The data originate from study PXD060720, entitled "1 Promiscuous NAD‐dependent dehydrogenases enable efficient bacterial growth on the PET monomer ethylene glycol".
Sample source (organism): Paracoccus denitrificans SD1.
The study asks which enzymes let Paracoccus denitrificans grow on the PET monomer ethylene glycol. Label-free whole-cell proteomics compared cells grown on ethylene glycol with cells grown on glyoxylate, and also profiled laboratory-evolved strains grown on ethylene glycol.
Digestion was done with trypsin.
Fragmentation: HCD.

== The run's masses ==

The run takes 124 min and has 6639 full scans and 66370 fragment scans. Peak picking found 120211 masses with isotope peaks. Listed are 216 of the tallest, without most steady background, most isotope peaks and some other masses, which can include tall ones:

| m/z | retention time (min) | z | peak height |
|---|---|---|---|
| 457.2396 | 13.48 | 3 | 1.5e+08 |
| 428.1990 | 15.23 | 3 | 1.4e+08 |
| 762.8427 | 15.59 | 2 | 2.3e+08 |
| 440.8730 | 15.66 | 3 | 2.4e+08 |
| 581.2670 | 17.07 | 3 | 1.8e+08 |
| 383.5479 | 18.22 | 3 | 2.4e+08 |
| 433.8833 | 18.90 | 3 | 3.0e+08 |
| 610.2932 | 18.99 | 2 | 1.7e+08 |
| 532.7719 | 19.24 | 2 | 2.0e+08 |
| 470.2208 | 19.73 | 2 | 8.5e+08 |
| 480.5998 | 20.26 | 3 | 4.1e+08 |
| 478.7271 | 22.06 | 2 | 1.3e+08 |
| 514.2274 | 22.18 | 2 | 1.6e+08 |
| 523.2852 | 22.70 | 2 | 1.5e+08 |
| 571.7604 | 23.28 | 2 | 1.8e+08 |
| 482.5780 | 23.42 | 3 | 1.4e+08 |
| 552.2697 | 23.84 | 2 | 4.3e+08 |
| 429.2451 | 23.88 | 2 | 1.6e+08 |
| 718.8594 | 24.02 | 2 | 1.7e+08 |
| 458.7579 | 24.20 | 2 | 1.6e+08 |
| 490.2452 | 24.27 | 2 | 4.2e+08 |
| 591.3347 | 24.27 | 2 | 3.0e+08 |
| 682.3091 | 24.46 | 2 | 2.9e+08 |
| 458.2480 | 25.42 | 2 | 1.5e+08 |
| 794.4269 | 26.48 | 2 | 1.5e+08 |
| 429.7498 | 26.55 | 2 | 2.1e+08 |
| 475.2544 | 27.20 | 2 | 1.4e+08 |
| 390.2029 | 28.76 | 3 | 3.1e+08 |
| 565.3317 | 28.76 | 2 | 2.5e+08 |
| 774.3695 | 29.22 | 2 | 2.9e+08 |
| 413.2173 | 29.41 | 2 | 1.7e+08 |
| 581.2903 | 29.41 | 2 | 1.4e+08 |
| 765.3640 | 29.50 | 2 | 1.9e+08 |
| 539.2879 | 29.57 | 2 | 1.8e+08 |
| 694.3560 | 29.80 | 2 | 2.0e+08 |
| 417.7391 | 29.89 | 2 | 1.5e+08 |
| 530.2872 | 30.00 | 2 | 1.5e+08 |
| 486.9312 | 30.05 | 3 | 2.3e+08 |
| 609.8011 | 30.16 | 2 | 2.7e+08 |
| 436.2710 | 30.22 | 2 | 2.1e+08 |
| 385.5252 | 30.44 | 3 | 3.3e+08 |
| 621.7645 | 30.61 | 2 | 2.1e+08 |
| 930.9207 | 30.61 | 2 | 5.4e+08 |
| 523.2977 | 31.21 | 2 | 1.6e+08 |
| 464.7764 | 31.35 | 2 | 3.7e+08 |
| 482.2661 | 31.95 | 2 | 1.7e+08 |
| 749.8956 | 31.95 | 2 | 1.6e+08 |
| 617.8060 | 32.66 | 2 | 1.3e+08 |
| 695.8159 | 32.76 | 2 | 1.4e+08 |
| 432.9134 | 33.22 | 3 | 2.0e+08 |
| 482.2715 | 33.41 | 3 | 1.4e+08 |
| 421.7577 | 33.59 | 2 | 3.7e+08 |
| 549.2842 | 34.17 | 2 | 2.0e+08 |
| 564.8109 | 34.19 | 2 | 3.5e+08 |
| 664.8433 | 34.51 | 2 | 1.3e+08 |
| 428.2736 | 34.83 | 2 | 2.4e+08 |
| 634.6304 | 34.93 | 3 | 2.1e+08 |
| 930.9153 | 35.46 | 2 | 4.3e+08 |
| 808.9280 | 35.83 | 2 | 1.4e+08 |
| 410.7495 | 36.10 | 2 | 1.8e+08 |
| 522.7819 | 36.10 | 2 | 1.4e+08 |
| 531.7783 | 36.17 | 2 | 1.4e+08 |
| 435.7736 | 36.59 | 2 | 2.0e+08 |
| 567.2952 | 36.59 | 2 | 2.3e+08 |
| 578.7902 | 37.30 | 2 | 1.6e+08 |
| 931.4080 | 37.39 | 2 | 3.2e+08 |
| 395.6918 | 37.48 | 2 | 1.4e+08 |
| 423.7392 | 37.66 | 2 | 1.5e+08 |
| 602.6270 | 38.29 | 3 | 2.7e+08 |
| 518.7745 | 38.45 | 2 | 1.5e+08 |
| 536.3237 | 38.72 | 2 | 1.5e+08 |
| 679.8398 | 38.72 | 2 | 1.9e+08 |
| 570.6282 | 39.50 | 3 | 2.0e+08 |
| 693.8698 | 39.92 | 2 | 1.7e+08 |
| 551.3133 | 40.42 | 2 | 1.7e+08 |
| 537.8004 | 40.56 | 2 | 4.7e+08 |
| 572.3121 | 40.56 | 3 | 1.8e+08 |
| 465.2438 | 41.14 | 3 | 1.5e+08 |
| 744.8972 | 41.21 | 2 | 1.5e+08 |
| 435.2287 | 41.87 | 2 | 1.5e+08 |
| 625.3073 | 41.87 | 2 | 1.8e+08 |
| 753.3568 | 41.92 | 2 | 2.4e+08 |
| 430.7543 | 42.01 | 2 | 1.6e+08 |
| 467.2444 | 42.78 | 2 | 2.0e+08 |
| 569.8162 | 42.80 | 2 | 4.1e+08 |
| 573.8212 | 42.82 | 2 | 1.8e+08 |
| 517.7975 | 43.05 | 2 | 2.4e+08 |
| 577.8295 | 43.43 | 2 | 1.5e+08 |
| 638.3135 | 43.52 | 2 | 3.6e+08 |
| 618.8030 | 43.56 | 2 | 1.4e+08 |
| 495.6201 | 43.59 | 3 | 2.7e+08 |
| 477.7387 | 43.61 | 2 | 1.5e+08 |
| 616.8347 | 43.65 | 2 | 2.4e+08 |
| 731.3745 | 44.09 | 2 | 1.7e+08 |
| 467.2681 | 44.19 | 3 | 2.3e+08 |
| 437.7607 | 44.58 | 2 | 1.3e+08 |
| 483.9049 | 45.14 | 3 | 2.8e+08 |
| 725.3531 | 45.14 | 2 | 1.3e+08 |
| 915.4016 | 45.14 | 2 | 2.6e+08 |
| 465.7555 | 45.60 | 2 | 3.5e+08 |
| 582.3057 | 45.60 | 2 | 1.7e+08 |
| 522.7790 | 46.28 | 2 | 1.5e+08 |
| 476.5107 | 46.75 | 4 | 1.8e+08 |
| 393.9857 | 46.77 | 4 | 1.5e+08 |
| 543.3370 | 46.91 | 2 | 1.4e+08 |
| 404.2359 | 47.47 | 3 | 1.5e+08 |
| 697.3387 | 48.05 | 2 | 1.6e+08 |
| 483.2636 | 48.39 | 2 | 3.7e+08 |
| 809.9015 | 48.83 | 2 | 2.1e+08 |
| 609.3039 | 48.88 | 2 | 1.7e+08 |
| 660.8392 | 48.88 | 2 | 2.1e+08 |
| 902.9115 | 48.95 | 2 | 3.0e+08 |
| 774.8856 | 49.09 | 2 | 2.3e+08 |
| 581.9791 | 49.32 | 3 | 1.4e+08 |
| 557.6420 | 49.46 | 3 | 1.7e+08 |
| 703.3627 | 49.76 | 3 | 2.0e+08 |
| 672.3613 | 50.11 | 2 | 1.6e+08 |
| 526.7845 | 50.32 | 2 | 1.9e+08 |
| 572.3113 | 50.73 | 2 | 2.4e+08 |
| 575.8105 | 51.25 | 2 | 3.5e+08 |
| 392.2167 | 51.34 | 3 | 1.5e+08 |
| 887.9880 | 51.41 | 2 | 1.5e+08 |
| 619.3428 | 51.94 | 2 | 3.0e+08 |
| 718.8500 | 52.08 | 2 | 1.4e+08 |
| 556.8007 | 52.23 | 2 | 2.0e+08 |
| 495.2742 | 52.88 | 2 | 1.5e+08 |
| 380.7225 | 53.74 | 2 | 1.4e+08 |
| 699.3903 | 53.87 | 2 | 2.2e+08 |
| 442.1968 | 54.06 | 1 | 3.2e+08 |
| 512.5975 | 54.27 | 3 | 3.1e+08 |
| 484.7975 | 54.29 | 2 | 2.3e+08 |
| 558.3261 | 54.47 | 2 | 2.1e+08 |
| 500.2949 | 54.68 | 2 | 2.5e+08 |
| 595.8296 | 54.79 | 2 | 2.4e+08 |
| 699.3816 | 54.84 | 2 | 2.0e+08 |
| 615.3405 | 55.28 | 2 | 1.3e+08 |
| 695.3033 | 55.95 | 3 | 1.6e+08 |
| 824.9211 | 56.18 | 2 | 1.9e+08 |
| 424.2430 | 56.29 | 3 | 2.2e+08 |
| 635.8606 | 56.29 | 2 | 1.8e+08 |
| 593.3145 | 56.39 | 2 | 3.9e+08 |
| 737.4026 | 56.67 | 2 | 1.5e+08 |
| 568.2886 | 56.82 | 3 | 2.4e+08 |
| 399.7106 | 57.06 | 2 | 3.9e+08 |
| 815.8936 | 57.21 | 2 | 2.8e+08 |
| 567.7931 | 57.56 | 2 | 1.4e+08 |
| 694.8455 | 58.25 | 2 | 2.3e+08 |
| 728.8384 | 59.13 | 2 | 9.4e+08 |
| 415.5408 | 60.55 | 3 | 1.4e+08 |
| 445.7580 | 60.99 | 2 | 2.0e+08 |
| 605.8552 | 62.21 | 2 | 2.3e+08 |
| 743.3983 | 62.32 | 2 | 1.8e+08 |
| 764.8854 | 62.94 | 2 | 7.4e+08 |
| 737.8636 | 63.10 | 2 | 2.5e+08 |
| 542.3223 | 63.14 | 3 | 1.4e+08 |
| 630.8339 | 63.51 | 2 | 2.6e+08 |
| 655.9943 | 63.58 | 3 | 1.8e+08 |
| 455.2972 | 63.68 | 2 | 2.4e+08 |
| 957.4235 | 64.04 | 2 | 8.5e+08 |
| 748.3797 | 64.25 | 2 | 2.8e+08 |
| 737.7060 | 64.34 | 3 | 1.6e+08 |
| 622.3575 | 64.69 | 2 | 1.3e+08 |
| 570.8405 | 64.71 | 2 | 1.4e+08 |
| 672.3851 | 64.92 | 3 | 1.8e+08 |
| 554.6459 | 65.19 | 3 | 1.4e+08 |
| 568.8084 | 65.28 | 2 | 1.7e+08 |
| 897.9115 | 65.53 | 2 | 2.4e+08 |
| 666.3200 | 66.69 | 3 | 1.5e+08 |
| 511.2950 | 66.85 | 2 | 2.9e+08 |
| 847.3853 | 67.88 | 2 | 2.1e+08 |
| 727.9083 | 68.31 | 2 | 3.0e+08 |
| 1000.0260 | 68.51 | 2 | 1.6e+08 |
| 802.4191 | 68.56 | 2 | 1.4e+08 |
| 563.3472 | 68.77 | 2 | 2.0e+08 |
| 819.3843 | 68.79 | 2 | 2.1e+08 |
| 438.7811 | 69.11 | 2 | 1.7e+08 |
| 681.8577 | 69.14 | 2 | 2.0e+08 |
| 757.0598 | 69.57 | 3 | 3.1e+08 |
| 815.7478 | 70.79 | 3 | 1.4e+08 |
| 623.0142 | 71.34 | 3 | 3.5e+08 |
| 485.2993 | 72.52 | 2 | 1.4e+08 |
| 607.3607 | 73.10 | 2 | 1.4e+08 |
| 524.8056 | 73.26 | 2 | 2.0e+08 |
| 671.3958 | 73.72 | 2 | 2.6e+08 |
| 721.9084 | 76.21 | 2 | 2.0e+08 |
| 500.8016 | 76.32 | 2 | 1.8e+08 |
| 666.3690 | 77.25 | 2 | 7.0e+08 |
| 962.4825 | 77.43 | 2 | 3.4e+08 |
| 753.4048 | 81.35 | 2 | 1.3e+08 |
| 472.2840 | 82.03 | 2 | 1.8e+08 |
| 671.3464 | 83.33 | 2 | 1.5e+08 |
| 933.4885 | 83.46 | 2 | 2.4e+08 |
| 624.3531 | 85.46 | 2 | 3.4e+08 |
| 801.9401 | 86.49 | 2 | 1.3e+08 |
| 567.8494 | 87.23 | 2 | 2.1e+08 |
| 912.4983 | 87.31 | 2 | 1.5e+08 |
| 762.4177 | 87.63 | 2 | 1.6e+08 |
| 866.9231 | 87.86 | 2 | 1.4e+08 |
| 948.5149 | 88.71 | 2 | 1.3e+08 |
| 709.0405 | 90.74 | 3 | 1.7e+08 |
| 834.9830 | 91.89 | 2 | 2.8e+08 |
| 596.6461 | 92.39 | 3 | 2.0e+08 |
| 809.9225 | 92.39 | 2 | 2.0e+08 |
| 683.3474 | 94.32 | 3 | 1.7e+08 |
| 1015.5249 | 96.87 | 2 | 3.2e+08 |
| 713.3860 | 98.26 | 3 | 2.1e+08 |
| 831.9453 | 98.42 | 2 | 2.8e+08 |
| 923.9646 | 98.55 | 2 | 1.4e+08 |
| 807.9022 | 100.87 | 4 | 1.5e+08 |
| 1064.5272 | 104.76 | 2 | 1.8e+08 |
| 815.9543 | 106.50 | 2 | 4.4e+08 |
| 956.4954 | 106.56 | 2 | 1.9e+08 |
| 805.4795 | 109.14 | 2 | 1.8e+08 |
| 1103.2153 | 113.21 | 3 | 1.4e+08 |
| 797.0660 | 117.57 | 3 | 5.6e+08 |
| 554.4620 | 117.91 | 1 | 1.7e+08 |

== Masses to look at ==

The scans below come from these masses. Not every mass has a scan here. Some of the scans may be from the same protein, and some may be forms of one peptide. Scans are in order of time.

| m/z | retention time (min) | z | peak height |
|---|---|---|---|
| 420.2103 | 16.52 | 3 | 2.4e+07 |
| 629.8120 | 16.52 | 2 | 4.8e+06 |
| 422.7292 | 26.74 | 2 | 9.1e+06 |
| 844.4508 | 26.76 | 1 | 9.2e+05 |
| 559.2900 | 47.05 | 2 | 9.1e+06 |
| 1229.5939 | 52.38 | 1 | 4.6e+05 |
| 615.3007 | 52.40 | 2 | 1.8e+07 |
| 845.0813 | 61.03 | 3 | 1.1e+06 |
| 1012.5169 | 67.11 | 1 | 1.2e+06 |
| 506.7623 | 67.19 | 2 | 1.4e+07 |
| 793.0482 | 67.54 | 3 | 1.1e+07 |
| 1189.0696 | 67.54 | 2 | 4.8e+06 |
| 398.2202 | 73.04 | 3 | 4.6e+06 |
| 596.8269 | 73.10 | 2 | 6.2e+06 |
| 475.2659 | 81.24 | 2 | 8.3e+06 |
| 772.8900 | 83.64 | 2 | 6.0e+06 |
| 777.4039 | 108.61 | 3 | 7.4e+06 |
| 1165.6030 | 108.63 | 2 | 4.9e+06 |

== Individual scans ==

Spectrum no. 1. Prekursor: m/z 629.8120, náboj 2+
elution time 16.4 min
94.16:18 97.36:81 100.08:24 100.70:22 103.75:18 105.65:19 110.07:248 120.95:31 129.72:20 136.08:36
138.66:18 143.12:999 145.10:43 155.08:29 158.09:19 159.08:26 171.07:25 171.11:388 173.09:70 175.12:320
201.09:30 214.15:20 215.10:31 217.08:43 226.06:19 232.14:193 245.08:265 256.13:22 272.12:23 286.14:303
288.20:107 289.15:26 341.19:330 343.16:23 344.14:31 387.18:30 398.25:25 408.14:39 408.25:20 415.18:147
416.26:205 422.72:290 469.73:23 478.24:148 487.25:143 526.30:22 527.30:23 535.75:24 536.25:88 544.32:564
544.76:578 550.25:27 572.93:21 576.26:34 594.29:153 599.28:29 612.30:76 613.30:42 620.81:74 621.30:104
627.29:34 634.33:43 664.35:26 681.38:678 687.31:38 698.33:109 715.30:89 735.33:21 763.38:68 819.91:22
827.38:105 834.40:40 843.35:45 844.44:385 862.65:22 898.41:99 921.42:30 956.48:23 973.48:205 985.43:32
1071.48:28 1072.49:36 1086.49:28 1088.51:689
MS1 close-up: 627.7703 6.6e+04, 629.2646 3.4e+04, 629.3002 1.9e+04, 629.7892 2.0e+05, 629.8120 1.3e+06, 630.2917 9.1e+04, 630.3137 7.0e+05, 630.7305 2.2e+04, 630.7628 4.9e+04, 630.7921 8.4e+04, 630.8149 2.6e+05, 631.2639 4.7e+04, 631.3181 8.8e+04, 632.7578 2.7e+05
Best hit: AVDEYHQQLR (secure)
Source protein: Lysine--tRNA ligase (lysS, A1B1N2)
Fragment ions: [(143.12, "a2"), (1088.51, "y8"), (681.38, "y5"), (544.76, "y8++"), (544.32, "y4"), (171.11, "b2"), (844.44, "y6"), (341.19, "y5++"), (175.12, "y1"), (286.14, "b3"), (422.72, "y6++"), (245.08, "internal DE"), (110.07, "imm. H"), (973.48, "y7"), (416.26, "y3"), (594.29, "y9++"), (478.24, "y7-H2O++"), (415.18, "b4"), (487.25, "y7++"), (288.20, "y2"), (621.30, "parent-NH3++"), (715.30, "b6"), (536.25, "y8-NH3++"), (620.81, "parent-H2O++"), (217.08, "internal DE-CO"), (408.14, "internal DEY"), (687.31, "a6"), (136.08, "imm. Y"), (1072.49, "y8-NH3 isotope"), (344.14, "internal VDE"), (215.10, "internal VD"), (387.18, "a4"), (1071.48, "y8-NH3"), (664.35, "y5-NH3"), (535.75, "y8-H2O++"), (158.09, "y1-NH3")]
Likely also present: ATTSAEAAM[+15.9949]AYR, 2+, precursor 629.79. Ions: b2 173.09, y5 627.29, y6 698.33, y8 898.41, y9 985.43, y10 1086.49

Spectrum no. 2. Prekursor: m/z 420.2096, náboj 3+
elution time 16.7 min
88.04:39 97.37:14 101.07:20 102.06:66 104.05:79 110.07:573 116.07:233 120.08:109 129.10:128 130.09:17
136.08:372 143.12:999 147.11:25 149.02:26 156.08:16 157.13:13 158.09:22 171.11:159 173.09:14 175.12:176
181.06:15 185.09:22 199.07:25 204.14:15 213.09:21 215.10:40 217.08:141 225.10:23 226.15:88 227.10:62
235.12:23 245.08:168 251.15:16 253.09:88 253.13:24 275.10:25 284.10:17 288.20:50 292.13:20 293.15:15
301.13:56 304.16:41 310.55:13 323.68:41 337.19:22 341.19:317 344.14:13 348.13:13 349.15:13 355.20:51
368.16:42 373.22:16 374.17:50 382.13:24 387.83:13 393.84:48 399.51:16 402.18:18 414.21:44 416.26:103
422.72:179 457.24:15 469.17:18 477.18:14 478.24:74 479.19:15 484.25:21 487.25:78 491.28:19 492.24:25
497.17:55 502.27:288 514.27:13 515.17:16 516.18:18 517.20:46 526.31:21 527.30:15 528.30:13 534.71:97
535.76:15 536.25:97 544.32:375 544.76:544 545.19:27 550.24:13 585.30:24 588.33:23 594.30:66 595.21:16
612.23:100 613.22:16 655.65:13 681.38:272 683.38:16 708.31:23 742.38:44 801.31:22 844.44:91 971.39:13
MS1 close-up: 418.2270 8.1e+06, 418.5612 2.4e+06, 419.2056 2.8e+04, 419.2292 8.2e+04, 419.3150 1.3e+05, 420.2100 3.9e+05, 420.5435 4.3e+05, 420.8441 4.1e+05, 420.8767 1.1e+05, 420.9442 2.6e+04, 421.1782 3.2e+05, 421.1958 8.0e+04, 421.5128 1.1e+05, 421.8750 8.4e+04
Same neutral mass as scan 1, at another charge and at about the same time. Shared peaks include that scan's y4, y5, y5++, y6, y6++, y7++, y8++ and y9++.
Best hit: AVDEYHQQLR (secure)
Source protein: Lysine--tRNA ligase (lysS, A1B1N2)
Fragment ions: [(143.12, "a2"), (110.07, "imm. H"), (544.76, "y8++"), (544.32, "y4"), (136.08, "imm. Y"), (341.19, "y5++"), (681.38, "y5"), (422.72, "y6++"), (175.12, "y1"), (245.08, "internal DE"), (171.11, "b2"), (217.08, "internal DE-CO"), (416.26, "y3"), (536.25, "y8-NH3++"), (844.44, "y6"), (487.25, "y7++"), (478.24, "y7-H2O++"), (594.30, "y9++"), (102.06, "imm. E"), (301.13, "internal YH"), (288.20, "y2"), (215.10, "internal VD"), (88.04, "imm. D"), (158.09, "y1-NH3"), (526.31, "y4-H2O"), (101.07, "imm. Q"), (535.76, "y8-H2O++"), (344.14, "internal VDE"), (349.15, "b6-H2O++")]

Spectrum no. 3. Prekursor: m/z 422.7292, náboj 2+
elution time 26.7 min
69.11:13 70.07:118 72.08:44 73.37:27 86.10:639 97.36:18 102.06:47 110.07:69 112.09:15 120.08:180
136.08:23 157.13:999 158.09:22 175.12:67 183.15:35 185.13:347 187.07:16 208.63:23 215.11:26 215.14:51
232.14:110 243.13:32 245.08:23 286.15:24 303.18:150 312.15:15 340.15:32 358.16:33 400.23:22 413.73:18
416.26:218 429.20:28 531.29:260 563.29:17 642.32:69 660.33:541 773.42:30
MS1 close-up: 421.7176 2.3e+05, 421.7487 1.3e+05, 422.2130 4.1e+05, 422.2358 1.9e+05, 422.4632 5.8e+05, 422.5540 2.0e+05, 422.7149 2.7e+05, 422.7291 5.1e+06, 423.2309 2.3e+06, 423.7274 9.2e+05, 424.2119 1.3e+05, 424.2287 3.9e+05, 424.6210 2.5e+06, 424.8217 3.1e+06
Best hit: ALEDLAGR (secure)
Source protein: Lysine--tRNA ligase (lysS, A1B1N2)
Fragment ions: [(157.13, "a2"), (86.10, "imm. L/I"), (660.33, "y6"), (185.13, "b2"), (531.29, "y5"), (416.26, "y4"), (303.18, "y3"), (232.14, "y2"), (642.32, "y6-H2O"), (175.12, "y1"), (215.14, "internal LE-CO"), (102.06, "imm. E"), (358.16, "internal LED"), (340.15, "internal LED-H2O"), (243.13, "internal LE"), (773.42, "y7"), (429.20, "b4"), (215.11, "y2-NH3"), (286.15, "y3-NH3"), (245.08, "internal ED"), (208.63, "y4++"), (158.09, "y1-NH3"), (413.73, "parent-H2O++"), (112.09, "imm. R-NH3")]

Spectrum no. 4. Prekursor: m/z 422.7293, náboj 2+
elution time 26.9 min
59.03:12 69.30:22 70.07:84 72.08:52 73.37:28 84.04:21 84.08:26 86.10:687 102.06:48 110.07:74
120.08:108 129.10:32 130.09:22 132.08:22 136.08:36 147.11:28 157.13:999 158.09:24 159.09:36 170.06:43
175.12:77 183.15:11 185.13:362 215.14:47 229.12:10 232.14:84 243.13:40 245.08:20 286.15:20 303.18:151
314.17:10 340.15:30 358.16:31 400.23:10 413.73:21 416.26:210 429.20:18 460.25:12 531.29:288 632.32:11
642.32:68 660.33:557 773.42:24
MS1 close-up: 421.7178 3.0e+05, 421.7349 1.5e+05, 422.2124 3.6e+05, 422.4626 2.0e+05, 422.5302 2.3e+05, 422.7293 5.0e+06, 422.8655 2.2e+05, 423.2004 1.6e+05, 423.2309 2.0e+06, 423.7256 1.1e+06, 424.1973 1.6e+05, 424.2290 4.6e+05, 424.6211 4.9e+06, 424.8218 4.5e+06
Same precursor as scan 3 and at about the same time. The peaks in common include scan 3's b4, y1, y2, y3, y4, y5, y6 and y7.
Best hit: ALEDLAGR (secure)
Source protein: Lysine--tRNA ligase (lysS, A1B1N2)
Fragment ions: [(157.13, "a2"), (86.10, "imm. L/I"), (660.33, "y6"), (185.13, "b2"), (531.29, "y5"), (416.26, "y4"), (303.18, "y3"), (232.14, "y2"), (175.12, "y1"), (642.32, "y6-H2O"), (102.06, "imm. E"), (215.14, "internal LE-CO"), (243.13, "internal LE"), (358.16, "internal LED"), (340.15, "internal LED-H2O"), (773.42, "y7"), (158.09, "y1-NH3"), (413.73, "parent-H2O++"), (84.04, "imm. E-H2O"), (245.08, "internal ED"), (286.15, "y3-NH3"), (429.20, "b4"), (314.17, "b3"), (229.12, "internal DL")]

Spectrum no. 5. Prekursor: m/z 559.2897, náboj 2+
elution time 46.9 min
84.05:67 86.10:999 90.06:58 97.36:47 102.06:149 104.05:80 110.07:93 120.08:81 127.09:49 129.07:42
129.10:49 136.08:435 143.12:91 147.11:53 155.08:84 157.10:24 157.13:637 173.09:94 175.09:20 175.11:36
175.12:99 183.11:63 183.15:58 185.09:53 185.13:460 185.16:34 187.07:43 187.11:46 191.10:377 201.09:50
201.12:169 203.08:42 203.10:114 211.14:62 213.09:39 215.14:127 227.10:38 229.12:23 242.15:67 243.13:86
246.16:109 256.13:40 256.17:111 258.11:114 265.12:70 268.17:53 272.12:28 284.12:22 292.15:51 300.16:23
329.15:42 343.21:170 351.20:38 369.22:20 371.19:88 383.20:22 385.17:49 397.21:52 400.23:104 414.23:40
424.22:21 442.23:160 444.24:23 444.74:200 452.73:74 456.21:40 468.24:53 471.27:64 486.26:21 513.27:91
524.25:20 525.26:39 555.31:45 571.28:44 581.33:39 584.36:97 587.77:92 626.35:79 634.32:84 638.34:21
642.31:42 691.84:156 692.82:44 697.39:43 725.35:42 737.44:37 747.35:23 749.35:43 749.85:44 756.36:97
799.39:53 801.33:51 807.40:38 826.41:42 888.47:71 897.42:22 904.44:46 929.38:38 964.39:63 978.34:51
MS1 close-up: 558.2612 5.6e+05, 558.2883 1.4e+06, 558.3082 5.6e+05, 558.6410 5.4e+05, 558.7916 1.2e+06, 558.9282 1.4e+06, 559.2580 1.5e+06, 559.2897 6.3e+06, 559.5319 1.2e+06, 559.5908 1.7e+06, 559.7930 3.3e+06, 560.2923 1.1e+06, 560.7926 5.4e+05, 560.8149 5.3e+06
Best hit: ALAGELAAETTA (secure)
Source protein: Lysine--tRNA ligase (lysS, A1B1N2)
Fragment ions: [(86.10, "imm. L/I"), (157.13, "a2"), (185.13, "b2"), (191.10, "y2"), (442.23, "b5"), (102.06, "imm. E"), (258.11, "internal AGE"), (256.17, "b3"), (173.09, "y2-H2O"), (371.19, "internal LAGE"), (626.35, "b7"), (242.15, "internal LAG"), (84.05, "imm. E-H2O"), (90.06, "y1"), (292.15, "y3"), (555.31, "b6"), (697.39, "b8"), (414.23, "a5"), (272.12, "internal AAE"), (300.16, "internal GEL"), (424.22, "b5-H2O")]

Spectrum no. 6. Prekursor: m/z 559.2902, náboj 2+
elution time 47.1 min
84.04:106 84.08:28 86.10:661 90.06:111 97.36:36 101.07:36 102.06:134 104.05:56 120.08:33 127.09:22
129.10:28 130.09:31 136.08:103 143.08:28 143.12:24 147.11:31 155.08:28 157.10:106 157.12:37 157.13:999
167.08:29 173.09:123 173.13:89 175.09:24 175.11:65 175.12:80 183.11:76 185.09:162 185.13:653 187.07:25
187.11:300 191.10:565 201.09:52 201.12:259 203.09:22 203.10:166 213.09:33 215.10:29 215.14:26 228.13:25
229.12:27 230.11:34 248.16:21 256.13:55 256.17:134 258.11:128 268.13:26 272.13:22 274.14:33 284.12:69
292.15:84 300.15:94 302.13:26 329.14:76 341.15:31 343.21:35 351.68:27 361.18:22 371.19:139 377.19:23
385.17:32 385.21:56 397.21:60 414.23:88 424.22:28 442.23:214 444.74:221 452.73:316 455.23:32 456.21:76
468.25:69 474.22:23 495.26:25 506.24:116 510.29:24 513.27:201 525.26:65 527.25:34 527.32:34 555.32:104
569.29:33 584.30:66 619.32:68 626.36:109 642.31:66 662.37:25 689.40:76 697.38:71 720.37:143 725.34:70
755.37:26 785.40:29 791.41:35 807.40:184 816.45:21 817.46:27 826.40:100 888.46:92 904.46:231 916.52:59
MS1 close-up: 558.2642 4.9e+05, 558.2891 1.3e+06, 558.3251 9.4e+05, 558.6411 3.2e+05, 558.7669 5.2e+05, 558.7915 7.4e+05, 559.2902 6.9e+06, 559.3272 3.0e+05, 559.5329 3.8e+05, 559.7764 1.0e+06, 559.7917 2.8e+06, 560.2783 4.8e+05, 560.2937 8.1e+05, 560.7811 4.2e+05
The same precursor as scan 5 and at about the same time. The peaks in common include scan 5's b3, b5, b6, b7, b8, y1, y2 and y3.
Best hit: ALAGELAAETTA (secure)
Source protein: Lysine--tRNA ligase (lysS, A1B1N2)
Fragment ions: [(157.13, "a2"), (86.10, "imm. L/I"), (185.13, "b2"), (191.10, "y2"), (442.23, "b5"), (371.19, "internal LAGE"), (256.17, "b3"), (102.06, "imm. E"), (258.11, "internal AGE"), (173.09, "y2-H2O"), (90.06, "y1"), (626.36, "b7"), (84.04, "imm. E-H2O"), (555.32, "b6"), (300.15, "internal GEL"), (414.23, "a5"), (292.15, "y3"), (697.38, "b8"), (284.12, "internal AET-H2O"), (385.21, "internal ELAA"), (527.32, "a6"), (274.14, "y3-H2O"), (424.22, "b5-H2O"), (302.13, "internal AET"), (474.22, "y5-H2O"), (272.13, "internal AAE")]

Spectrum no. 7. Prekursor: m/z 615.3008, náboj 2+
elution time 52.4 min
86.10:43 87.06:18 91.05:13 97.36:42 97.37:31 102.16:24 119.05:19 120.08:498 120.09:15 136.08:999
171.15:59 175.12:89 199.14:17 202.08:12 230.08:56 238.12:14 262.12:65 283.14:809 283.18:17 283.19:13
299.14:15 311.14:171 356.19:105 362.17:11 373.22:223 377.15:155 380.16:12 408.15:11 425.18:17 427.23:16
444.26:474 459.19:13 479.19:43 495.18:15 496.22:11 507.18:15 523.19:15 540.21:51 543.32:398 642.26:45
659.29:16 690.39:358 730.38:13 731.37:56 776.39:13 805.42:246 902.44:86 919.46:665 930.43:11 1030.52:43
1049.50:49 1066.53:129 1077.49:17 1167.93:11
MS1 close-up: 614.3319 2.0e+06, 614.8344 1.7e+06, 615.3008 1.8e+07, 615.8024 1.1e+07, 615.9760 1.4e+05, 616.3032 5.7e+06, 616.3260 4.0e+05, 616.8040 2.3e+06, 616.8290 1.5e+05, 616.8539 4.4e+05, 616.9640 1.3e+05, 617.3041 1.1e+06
Best hit: YFNDFVAPTR (secure)
Source protein: Lysine--tRNA ligase (lysS, A1B1N2)
Fragment ions: [(136.08, "imm. Y"), (283.14, "a2"), (919.46, "y8"), (120.08, "imm. F"), (444.26, "y4"), (543.32, "y5"), (690.39, "y6"), (805.42, "y7"), (373.22, "y3"), (311.14, "b2"), (377.15, "internal FND"), (1066.53, "y9"), (356.19, "y3-NH3"), (175.12, "y1"), (902.44, "y8-NH3"), (262.12, "internal FN"), (230.08, "internal ND"), (540.21, "b4"), (1049.50, "y9-NH3"), (87.06, "imm. N"), (425.18, "b3"), (427.23, "y4-NH3"), (523.19, "b4-NH3"), (202.08, "internal ND-CO"), (408.15, "b3-NH3"), (362.17, "internal DFV")]

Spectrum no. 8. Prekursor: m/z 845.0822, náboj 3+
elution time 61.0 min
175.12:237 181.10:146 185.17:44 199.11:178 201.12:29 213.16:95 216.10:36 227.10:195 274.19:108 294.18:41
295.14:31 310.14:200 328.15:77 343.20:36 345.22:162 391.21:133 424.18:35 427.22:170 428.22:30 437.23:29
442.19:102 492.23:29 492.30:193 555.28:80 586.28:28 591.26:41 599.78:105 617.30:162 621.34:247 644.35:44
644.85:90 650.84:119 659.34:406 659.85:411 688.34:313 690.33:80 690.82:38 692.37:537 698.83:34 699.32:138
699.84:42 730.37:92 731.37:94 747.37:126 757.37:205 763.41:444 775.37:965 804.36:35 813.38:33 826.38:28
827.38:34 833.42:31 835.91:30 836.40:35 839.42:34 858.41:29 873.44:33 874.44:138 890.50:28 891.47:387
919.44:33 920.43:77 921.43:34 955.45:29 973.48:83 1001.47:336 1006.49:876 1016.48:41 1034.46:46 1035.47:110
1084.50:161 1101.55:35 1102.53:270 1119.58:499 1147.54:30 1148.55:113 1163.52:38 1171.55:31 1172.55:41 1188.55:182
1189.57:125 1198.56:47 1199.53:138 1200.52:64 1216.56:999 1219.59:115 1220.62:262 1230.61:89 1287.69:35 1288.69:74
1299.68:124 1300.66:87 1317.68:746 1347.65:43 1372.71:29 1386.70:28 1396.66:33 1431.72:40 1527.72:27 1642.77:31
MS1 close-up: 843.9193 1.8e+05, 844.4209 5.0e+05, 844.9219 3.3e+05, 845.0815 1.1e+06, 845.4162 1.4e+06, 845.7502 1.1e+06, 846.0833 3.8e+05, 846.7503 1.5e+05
Best hit: RYAPEASPETNPTLDQAAEFAVR (secure)
Source protein: Lysine--tRNA ligase (lysS, A1B1N2)
Fragment ions: [(1216.56, "b11"), (775.37, "b7"), (1006.49, "y9"), (1317.68, "y12"), (692.37, "y6"), (1119.58, "y10"), (763.41, "y7"), (659.85, "y12++ isotope"), (659.34, "y12++"), (891.47, "y8"), (1001.47, "b9"), (688.34, "b6"), (1102.53, "b10"), (1220.62, "y11"), (621.34, "y5"), (175.12, "y1"), (757.37, "b7-H2O"), (310.14, "internal PET-H2O"), (227.10, "internal PE"), (492.30, "y4"), (199.11, "internal PT"), (427.22, "internal PTLD"), (345.22, "y3"), (617.30, "b5"), (1084.50, "b10-H2O"), (181.10, "internal PT-H2O"), (1199.53, "b11-NH3"), (699.32, "b13-NH3++"), (874.44, "y8-NH3"), (391.21, "b3"), (747.37, "a7"), (1299.68, "y12-H2O"), (274.19, "y2"), (599.78, "b11-H2O++"), (442.19, "internal PETN"), (1300.66, "y12-NH3"), (973.48, "a9"), (555.28, "internal PTLDQ"), (328.15, "internal PET"), (1198.56, "b11-H2O"), (1431.72, "y13"), (216.10, "internal TN"), (698.83, "b13-H2O++"), (921.43, "b17++"), (1396.66, "b13-H2O"), (813.38, "b15-NH3++"), (1171.55, "b22-NH3++"), (1642.77, "b15"), (428.22, "internal LDQA"), (437.23, "y8-H2O++"), (492.23, "b9-H2O++")]

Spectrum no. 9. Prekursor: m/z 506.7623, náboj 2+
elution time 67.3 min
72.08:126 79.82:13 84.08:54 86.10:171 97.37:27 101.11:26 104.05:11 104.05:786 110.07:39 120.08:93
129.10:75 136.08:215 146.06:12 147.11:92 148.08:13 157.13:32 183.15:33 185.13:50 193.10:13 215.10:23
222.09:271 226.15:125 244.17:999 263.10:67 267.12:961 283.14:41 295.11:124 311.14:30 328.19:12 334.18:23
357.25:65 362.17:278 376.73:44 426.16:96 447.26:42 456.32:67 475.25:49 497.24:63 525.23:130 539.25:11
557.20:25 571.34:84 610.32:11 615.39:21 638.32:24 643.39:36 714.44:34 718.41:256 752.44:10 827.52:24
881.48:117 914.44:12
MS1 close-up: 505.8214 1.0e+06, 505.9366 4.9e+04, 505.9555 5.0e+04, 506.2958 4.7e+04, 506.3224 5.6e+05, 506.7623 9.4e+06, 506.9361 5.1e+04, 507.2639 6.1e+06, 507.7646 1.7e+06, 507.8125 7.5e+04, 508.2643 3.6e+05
Best hit: MYFDVIPK (secure)
Source protein: Lysine--tRNA ligase (lysS, A1B1N2)
Fragment ions: [(244.17, "y2"), (267.12, "a2"), (104.05, "imm. M"), (362.17, "internal FDV"), (718.41, "y6"), (136.08, "imm. Y"), (86.10, "imm. L/I"), (525.23, "internal YFDV"), (72.08, "imm. V"), (226.15, "y2-H2O"), (295.11, "b2"), (881.48, "y7"), (426.16, "internal YFD"), (120.08, "imm. F"), (147.11, "y1"), (571.34, "y5"), (129.10, "y1-H2O"), (263.10, "internal FD"), (456.32, "y4"), (357.25, "y3"), (84.08, "imm. K-NH3"), (475.25, "internal FDVI"), (283.14, "internal YF-CO"), (311.14, "internal YF"), (101.11, "imm. K"), (557.20, "b4"), (215.10, "internal DV"), (328.19, "internal DVI")]

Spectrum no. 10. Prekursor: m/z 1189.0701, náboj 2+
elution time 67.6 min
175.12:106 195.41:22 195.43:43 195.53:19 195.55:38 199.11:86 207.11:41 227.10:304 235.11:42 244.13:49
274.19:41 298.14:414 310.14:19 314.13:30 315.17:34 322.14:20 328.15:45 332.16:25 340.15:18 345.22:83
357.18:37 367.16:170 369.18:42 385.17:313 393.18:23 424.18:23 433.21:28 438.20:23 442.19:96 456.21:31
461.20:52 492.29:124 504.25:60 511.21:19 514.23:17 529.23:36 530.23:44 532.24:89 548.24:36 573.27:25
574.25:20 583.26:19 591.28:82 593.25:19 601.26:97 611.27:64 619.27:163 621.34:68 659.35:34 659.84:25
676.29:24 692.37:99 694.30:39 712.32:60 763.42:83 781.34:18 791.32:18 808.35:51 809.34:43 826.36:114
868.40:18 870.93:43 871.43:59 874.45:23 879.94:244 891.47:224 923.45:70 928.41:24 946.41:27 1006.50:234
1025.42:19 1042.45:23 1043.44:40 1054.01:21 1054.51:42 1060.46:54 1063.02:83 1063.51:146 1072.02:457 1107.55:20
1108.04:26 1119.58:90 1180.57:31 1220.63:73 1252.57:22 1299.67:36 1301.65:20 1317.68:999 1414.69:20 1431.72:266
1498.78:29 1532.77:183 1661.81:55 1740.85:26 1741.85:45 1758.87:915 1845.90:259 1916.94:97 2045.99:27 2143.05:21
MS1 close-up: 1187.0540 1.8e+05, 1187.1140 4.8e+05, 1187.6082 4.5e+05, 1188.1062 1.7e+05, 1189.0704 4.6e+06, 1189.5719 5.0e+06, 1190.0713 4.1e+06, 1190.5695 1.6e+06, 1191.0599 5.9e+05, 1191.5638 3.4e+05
Against scan 8, this peptide measures about 156.10 Da lighter. Recurring here: that scan's y7, y8, y9, y10, y11, y12, y12++ and y13. Shifted by that mass: that scan's b3 to 235.11 (b2 here), b5 to 461.20 (b4 here), b6 to 532.24 (b5 here), b7 to 619.27 (b6 here), b10 to 946.41 (b9 here).
Best hit: YAPEASPETNPTLDQAAEFAVR (secure)
Source protein: Lysine--tRNA ligase (lysS, A1B1N2)
Fragment ions: [(1317.68, "y12"), (1758.87, "y16"), (1072.02, "y20++"), (298.14, "internal APE"), (385.17, "internal PEAS"), (227.10, "internal PE"), (1431.72, "y13"), (1845.90, "y17"), (879.94, "y16++"), (1006.50, "y9"), (891.47, "y8"), (1532.77, "y14"), (619.27, "b6"), (1063.51, "y20-NH3++"), (492.29, "y4"), (175.12, "y1"), (692.37, "y6"), (601.26, "b6-H2O"), (1916.94, "y18"), (442.19, "internal PETN"), (1119.58, "y10"), (532.24, "b5"), (199.11, "internal PT"), (345.22, "y3"), (1063.02, "y20-H2O++"), (763.42, "y7"), (591.28, "a6"), (1220.63, "y11"), (923.45, "y17++"), (621.34, "y5"), (611.27, "internal PEASPE"), (504.25, "a5"), (871.43, "y16-NH3++"), (1661.81, "y15"), (1060.46, "b10"), (461.20, "b4"), (1741.85, "y16-NH3"), (328.15, "internal PET"), (870.93, "y16-H2O++"), (369.18, "internal APEA"), (235.11, "b2"), (274.19, "y2"), (207.11, "a2"), (1043.44, "b10-NH3"), (357.18, "internal LDQ"), (1299.67, "y12-H2O"), (659.35, "y12++"), (314.13, "internal SPE"), (2045.99, "y19"), (946.41, "b9"), (1740.85, "y16-H2O"), (332.16, "b3"), (928.41, "b9-H2O"), (1042.45, "b10-H2O"), (874.45, "y8-NH3"), (1414.69, "y13-NH3"), (310.14, "internal PET-H2O"), (514.23, "b5-H2O")]

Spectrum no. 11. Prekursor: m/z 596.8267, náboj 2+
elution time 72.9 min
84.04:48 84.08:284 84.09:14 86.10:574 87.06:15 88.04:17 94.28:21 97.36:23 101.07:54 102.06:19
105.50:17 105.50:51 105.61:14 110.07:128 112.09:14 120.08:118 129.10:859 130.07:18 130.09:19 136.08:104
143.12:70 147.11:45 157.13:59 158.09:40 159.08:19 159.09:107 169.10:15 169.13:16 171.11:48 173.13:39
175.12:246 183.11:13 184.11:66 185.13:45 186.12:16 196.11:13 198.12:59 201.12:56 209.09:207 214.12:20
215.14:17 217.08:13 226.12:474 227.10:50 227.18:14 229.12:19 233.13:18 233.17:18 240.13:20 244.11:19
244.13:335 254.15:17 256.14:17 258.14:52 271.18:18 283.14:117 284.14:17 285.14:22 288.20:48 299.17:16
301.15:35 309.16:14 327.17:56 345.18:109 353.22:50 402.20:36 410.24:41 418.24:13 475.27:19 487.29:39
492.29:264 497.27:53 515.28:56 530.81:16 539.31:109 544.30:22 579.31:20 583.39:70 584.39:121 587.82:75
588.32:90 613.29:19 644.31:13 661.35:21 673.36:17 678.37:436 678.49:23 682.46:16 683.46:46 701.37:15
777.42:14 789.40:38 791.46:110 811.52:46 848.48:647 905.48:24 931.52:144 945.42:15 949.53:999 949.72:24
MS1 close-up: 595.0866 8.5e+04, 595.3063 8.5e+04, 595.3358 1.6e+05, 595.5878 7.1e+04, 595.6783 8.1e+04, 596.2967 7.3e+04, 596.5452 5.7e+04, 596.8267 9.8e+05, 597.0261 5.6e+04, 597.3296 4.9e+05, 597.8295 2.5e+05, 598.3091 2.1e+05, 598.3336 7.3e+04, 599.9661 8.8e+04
Best hit: DKTGLWGFIR (secure)
Source protein: Lysine--tRNA ligase (lysS, A1B1N2)
Fragment ions: [(949.53, "y8"), (848.48, "y7"), (86.10, "imm. L/I"), (226.12, "b2-H2O"), (678.37, "y5"), (244.13, "b2"), (84.08, "imm. K-NH3"), (492.29, "y4"), (175.12, "y1"), (931.52, "y8-H2O"), (120.08, "imm. F"), (791.46, "y6"), (345.18, "b3"), (539.31, "y9++"), (159.09, "imm. W"), (588.32, "parent-H2O++ isotope"), (587.82, "parent-H2O++"), (143.12, "internal GL-CO"), (327.17, "b3-H2O"), (515.28, "b5"), (497.27, "b5-H2O"), (258.14, "b5++"), (227.10, "b2-NH3"), (288.20, "y2"), (171.11, "internal GL"), (158.09, "y1-NH3"), (487.29, "a5"), (402.20, "b4"), (661.35, "y5-NH3"), (475.27, "y8++"), (159.08, "internal TG"), (244.11, "internal WG"), (271.18, "y2-NH3"), (88.04, "a1"), (112.09, "imm. R-NH3")]

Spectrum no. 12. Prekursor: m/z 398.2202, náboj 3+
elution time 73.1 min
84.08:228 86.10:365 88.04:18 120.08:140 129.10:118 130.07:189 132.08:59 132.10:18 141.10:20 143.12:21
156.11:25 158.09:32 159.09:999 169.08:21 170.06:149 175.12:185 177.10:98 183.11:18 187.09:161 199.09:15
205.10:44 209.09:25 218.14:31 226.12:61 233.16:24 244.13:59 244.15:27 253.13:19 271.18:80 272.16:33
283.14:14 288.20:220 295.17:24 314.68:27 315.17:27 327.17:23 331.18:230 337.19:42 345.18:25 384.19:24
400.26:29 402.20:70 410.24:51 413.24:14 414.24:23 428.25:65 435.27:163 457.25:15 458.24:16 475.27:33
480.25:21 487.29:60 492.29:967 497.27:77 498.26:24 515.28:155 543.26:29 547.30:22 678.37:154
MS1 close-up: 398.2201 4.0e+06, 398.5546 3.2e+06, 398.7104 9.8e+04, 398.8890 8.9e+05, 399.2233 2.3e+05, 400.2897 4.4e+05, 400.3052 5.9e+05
The same neutral mass as scan 11, in a different charge state and at about the same time. The peaks in common include that scan's b3, b4, b5, y1, y2, y4, y5 and y8++.
Best hit: DKTGLWGFIR (secure)
Source protein: Lysine--tRNA ligase (lysS, A1B1N2)
Fragment ions: [(159.09, "imm. W"), (492.29, "y4"), (86.10, "imm. L/I"), (331.18, "y5-NH3++"), (84.08, "imm. K-NH3"), (288.20, "y2"), (175.12, "y1"), (435.27, "y3"), (515.28, "b5"), (678.37, "y5"), (120.08, "imm. F"), (177.10, "internal GF-CO"), (271.18, "y2-NH3"), (497.27, "b5-H2O"), (402.20, "b4"), (226.12, "b2-H2O"), (487.29, "a5"), (244.13, "b2"), (205.10, "internal GF"), (475.27, "y8++"), (158.09, "y1-NH3"), (218.14, "y3++"), (400.26, "internal KTGL"), (345.18, "b3"), (384.19, "b4-H2O"), (327.17, "b3-H2O"), (88.04, "a1"), (458.24, "internal TGLW")]

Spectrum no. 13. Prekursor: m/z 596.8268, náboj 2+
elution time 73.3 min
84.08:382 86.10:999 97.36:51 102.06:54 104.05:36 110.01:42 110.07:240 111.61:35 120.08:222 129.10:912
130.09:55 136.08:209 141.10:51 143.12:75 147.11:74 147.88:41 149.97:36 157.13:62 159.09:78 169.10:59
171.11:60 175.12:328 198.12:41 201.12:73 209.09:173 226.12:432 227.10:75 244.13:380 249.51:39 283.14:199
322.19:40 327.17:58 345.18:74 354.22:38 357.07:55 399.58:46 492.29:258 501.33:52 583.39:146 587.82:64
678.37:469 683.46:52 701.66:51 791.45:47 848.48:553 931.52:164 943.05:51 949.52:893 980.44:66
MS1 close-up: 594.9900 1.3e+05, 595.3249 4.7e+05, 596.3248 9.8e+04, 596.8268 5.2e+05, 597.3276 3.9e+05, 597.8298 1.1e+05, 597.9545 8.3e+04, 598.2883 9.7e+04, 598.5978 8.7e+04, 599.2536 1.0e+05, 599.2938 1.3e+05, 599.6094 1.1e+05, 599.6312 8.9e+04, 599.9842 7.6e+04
The same precursor as scan 11 and at about the same time. Shared peaks include that scan's b2, b3, y1, y4, y5, y6, y7 and y8.
Best hit: DKTGLWGFIR (secure)
Source protein: Lysine--tRNA ligase (lysS, A1B1N2)
Fragment ions: [(86.10, "imm. L/I"), (949.52, "y8"), (848.48, "y7"), (678.37, "y5"), (226.12, "b2-H2O"), (84.08, "imm. K-NH3"), (244.13, "b2"), (175.12, "y1"), (492.29, "y4"), (120.08, "imm. F"), (931.52, "y8-H2O"), (159.09, "imm. W"), (227.10, "b2-NH3"), (143.12, "internal GL-CO"), (345.18, "b3"), (587.82, "parent-H2O++"), (171.11, "internal GL"), (327.17, "b3-H2O"), (791.45, "y6")]

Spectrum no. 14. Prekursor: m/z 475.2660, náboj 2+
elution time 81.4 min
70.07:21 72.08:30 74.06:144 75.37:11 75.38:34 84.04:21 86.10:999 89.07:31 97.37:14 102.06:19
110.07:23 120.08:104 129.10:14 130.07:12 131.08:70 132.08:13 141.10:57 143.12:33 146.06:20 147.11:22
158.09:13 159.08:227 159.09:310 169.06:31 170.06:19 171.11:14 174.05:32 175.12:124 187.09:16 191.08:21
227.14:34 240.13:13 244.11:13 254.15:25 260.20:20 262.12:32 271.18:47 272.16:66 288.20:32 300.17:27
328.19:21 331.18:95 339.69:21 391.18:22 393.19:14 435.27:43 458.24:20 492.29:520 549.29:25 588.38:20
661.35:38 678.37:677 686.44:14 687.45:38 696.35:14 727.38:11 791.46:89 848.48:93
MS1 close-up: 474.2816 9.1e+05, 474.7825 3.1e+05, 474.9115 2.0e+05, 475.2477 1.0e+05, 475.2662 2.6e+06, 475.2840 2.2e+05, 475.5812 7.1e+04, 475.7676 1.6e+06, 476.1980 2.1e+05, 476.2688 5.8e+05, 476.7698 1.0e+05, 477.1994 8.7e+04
Against scan 12, this peptide measures about 243.12 Da lighter. Shared peaks include that scan's y1, y2, y3, y4 and y5. Moved by the same mass: scan 12's b4 to 159.08 (b2 here).
Best hit: TGLWGFIR (secure)
Source protein: Lysine--tRNA ligase (lysS, A1B1N2)
Fragment ions: [(86.10, "imm. L/I"), (678.37, "y5"), (492.29, "y4"), (159.09, "imm. W"), (159.08, "b2"), (74.06, "a1"), (175.12, "y1"), (120.08, "imm. F"), (331.18, "y5-NH3++"), (848.48, "y7"), (791.46, "y6"), (131.08, "a2"), (271.18, "y2-NH3"), (435.27, "y3"), (661.35, "y5-NH3"), (143.12, "internal GL-CO"), (288.20, "y2"), (300.17, "internal LW"), (254.15, "b3-H2O"), (391.18, "internal WGF"), (339.69, "y5++"), (458.24, "b4"), (171.11, "internal GL"), (158.09, "y1-NH3"), (244.11, "internal WG")]

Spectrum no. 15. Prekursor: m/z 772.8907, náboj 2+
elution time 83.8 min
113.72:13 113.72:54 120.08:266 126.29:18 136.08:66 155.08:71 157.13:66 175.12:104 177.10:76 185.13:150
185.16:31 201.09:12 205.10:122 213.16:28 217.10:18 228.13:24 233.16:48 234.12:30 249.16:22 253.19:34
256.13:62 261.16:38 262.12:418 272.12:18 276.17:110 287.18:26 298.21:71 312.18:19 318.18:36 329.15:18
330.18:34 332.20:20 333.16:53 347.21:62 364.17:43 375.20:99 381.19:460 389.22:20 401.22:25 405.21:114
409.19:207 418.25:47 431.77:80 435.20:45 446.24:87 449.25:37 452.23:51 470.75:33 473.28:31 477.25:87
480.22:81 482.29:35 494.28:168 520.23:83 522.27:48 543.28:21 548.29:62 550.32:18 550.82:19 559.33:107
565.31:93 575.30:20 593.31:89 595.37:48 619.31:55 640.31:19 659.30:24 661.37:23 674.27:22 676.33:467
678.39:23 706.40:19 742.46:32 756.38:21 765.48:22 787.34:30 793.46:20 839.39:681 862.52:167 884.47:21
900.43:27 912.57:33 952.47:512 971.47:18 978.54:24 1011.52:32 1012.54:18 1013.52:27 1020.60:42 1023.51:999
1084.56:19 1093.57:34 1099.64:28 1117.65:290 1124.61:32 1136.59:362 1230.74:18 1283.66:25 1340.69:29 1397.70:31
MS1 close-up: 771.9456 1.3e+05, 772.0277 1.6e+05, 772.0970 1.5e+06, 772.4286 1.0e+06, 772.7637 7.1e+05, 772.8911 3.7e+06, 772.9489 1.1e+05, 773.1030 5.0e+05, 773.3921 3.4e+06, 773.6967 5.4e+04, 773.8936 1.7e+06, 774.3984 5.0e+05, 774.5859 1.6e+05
Best hit: FGGFIALYGVDETR (secure)
Source protein: Lysine--tRNA ligase (lysS, A1B1N2)
Fragment ions: [(1023.51, "y9"), (839.39, "y7"), (952.47, "y8"), (676.33, "y6"), (381.19, "a4"), (262.12, "b3"), (1136.59, "y10"), (120.08, "imm. F"), (409.19, "b4"), (494.28, "a5"), (185.13, "internal IA"), (205.10, "b2"), (405.21, "y3"), (276.17, "y2"), (175.12, "y1"), (375.20, "internal GGFI"), (565.31, "a6"), (593.31, "b6"), (520.23, "y4"), (177.10, "a2"), (298.21, "internal IAL"), (157.13, "internal IA-CO"), (136.08, "imm. Y"), (619.31, "y5"), (233.16, "internal FI-CO"), (522.27, "b5"), (261.16, "internal FI"), (318.18, "internal GFI"), (1397.70, "y13"), (234.12, "a3"), (1340.69, "y12"), (1283.66, "y11"), (659.30, "y6-NH3"), (332.20, "internal FIA"), (389.22, "internal GFIA"), (575.30, "b6-H2O"), (272.12, "internal GVD")]

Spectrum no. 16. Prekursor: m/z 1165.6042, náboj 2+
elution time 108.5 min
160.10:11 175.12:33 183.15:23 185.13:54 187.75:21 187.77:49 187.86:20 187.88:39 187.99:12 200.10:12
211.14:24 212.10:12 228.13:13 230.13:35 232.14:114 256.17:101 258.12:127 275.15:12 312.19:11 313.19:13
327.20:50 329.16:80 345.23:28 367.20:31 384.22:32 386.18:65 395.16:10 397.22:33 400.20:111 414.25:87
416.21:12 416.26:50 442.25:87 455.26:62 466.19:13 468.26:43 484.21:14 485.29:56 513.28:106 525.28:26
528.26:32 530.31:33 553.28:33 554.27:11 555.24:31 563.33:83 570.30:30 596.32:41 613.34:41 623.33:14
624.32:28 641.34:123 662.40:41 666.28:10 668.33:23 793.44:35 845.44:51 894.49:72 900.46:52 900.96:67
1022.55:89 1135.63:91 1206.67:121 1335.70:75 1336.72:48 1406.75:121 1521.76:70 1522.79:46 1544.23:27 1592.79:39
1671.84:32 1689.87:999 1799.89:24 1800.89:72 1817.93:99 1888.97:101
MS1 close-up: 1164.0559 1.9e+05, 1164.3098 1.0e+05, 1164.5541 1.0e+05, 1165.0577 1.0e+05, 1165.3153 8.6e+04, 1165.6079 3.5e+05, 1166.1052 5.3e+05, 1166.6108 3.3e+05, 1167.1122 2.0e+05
Best hit: LAAWAQPADAEALQTMVFAIGR (secure)
Source protein: Lysine--tRNA ligase (lysS, A1B1N2)
Fragment ions: [(1689.87, "y16"), (258.12, "internal AW"), (641.34, "b6"), (1406.75, "y13"), (1206.67, "y11"), (232.14, "y2"), (400.20, "internal AAWA"), (513.28, "b5"), (256.17, "b3"), (1888.97, "y18"), (1817.93, "y17"), (1135.63, "y10"), (1022.55, "y9"), (414.25, "a4"), (442.25, "b4"), (563.33, "y5"), (329.16, "internal AAW"), (1335.70, "y12"), (1800.89, "y17-NH3"), (894.49, "y8"), (1521.76, "y14"), (900.96, "y17-H2O++ isotope"), (386.18, "internal WAQ"), (485.29, "a5"), (185.13, "b2"), (900.46, "y17-H2O++"), (845.44, "y16++"), (416.26, "y4"), (613.34, "a6"), (662.40, "y6"), (1592.79, "y15"), (230.13, "internal AW-CO"), (793.44, "y7"), (175.12, "y1"), (1671.84, "y16-H2O"), (555.24, "internal PADAEA"), (345.23, "y3"), (624.32, "b6-NH3"), (484.21, "internal PADAE"), (623.33, "b6-H2O"), (313.19, "internal ALQ"), (200.10, "internal AQ")]

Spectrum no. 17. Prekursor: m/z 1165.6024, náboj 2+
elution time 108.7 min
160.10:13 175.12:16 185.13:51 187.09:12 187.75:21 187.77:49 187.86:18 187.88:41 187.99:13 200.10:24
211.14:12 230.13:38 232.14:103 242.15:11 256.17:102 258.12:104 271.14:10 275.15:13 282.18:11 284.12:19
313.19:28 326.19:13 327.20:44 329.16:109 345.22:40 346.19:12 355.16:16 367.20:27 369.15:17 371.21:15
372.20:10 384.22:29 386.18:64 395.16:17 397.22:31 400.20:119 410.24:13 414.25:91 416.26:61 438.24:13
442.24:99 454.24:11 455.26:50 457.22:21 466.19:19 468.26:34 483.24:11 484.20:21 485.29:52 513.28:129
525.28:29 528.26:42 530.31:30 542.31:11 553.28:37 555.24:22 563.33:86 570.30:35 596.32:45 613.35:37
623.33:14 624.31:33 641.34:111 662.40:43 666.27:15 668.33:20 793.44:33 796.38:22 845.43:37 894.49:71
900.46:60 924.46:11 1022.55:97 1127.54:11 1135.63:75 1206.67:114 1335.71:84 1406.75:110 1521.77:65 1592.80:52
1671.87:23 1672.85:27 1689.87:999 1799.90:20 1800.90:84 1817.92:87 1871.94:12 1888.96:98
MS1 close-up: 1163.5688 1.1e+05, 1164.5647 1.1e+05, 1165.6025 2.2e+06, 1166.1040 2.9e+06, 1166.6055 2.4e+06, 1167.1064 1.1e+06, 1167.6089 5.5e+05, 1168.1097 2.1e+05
The same precursor as scan 16 and at about the same time. Shared peaks include that scan's y12, y13, y14, y15, y16, y16++, y17 and y18.
Best hit: LAAWAQPADAEALQTMVFAIGR (secure)
Source protein: Lysine--tRNA ligase (lysS, A1B1N2)
Fragment ions: [(1689.87, "y16"), (513.28, "b5"), (400.20, "internal AAWA"), (1206.67, "y11"), (641.34, "b6"), (1406.75, "y13"), (329.16, "internal AAW"), (258.12, "internal AW"), (232.14, "y2"), (256.17, "b3"), (442.24, "b4"), (1888.96, "y18"), (1022.55, "y9"), (414.25, "a4"), (1817.92, "y17"), (563.33, "y5"), (1335.71, "y12"), (1800.90, "y17-NH3"), (1135.63, "y10"), (894.49, "y8"), (1521.77, "y14"), (386.18, "internal WAQ"), (416.26, "y4"), (900.46, "y17-H2O++"), (1592.80, "y15"), (485.29, "a5"), (185.13, "b2"), (662.40, "y6"), (345.22, "y3"), (230.13, "internal AW-CO"), (613.35, "a6"), (845.43, "y16++"), (624.31, "b6-NH3"), (793.44, "y7"), (313.19, "internal ALQ"), (200.10, "internal AQ"), (555.24, "internal PADAEA"), (484.20, "internal PADAE"), (457.22, "internal AWAQ"), (1799.90, "y17-H2O"), (284.12, "internal PAD"), (175.12, "y1"), (355.16, "internal PADA"), (623.33, "b6-H2O"), (1871.94, "y18-NH3"), (483.24, "internal WAQP"), (242.15, "internal LQ"), (924.46, "b9")]

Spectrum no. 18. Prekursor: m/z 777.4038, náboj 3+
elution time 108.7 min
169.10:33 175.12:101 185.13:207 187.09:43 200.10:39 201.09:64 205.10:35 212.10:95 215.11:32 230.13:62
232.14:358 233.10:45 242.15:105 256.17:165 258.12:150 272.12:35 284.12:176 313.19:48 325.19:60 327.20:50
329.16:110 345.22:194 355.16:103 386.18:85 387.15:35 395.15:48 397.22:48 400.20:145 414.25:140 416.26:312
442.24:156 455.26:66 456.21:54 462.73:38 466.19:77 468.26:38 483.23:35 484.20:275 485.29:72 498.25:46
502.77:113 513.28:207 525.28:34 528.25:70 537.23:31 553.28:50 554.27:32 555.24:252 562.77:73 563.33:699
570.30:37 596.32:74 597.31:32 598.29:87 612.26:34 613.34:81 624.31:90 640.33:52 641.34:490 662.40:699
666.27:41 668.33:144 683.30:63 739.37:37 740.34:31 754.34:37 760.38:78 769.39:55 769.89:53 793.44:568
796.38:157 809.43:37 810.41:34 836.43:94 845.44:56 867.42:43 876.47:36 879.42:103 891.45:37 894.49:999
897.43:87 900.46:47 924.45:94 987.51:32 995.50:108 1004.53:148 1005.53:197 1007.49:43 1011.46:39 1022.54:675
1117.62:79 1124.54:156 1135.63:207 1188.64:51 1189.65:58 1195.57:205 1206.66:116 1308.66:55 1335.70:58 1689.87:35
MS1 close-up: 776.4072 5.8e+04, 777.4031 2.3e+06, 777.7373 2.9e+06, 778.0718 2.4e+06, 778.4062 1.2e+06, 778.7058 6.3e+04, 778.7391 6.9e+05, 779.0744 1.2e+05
Same neutral mass as scan 17, at another charge and at about the same time. Shared peaks include that scan's y7, y8, y9, y10, y11, y12, y16 and y16++.
Best hit: LAAWAQPADAEALQTMVFAIGR (secure)
Source protein: Lysine--tRNA ligase (lysS, A1B1N2)
Fragment ions: [(894.49, "y8"), (563.33, "y5"), (662.40, "y6"), (1022.54, "y9"), (793.44, "y7"), (641.34, "b6"), (232.14, "y2"), (416.26, "y4"), (484.20, "internal PADAE"), (555.24, "internal PADAEA"), (1135.63, "y10"), (513.28, "b5"), (185.13, "b2"), (1195.57, "b12"), (1005.53, "y9-NH3"), (345.22, "y3"), (284.12, "internal PAD"), (256.17, "b3"), (442.24, "b4"), (1124.54, "b11"), (258.12, "internal AW"), (1004.53, "y9-H2O"), (400.20, "internal AAWA"), (414.25, "a4"), (1206.66, "y11"), (502.77, "y9-H2O++"), (329.16, "internal AAW"), (995.50, "b10"), (242.15, "internal LQ"), (355.16, "internal PADA"), (175.12, "y1"), (924.45, "b9"), (836.43, "y16-H2O++"), (624.31, "b6-NH3"), (386.18, "internal WAQ"), (613.34, "a6"), (1117.62, "y10-H2O"), (485.29, "a5"), (201.09, "internal AE"), (1189.65, "y11-H2O isotope"), (1335.70, "y12"), (845.44, "y16++"), (1308.66, "b13"), (1188.64, "y11-H2O"), (397.22, "y7++"), (313.19, "internal ALQ"), (900.46, "y17-H2O++"), (233.10, "internal TM"), (200.10, "internal AQ"), (809.43, "b8"), (876.47, "y8-H2O"), (387.15, "internal ADAE"), (1689.87, "y16"), (272.12, "internal AEA"), (205.10, "internal TM-CO"), (169.10, "internal PA"), (215.11, "y2-NH3")]

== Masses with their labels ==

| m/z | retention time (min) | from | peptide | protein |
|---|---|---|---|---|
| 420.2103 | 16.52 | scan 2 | AVDEYHQQLR | lysS |
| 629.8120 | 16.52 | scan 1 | AVDEYHQQLR | lysS |
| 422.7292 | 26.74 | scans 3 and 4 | ALEDLAGR | lysS |
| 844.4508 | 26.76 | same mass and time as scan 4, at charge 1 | ALEDLAGR | lysS |
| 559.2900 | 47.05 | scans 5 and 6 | ALAGELAAETTA | lysS |
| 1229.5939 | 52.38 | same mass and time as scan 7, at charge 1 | YFNDFVAPTR | lysS |
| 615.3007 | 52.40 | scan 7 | YFNDFVAPTR | lysS |
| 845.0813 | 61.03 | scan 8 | RYAPEASPETNPTLDQAAEFAVR | lysS |
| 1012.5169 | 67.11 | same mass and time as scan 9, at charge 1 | MYFDVIPK | lysS |
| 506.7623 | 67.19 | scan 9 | MYFDVIPK | lysS |
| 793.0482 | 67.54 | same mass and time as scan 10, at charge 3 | YAPEASPETNPTLDQAAEFAVR | lysS |
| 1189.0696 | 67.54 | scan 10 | YAPEASPETNPTLDQAAEFAVR | lysS |
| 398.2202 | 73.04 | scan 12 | DKTGLWGFIR | lysS |
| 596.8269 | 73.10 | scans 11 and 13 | DKTGLWGFIR | lysS |
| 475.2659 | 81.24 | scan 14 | TGLWGFIR | lysS |
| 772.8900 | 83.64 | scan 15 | FGGFIALYGVDETR | lysS |
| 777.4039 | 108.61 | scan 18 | LAAWAQPADAEALQTMVFAIGR | lysS |
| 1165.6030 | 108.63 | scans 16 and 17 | LAAWAQPADAEALQTMVFAIGR | lysS |

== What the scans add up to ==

- Scans 1, 2, 3, 4, 5, 6, 7, 8, 9, 10, 11, 12, 13, 14, 15, 16, 17 and 18: 11 peptides of Lysine--tRNA ligase (lysS, A1B1N2). These scans cover residues 327-344, 390-432, 444-473, 500-513 and 519-530 of its 530 residues.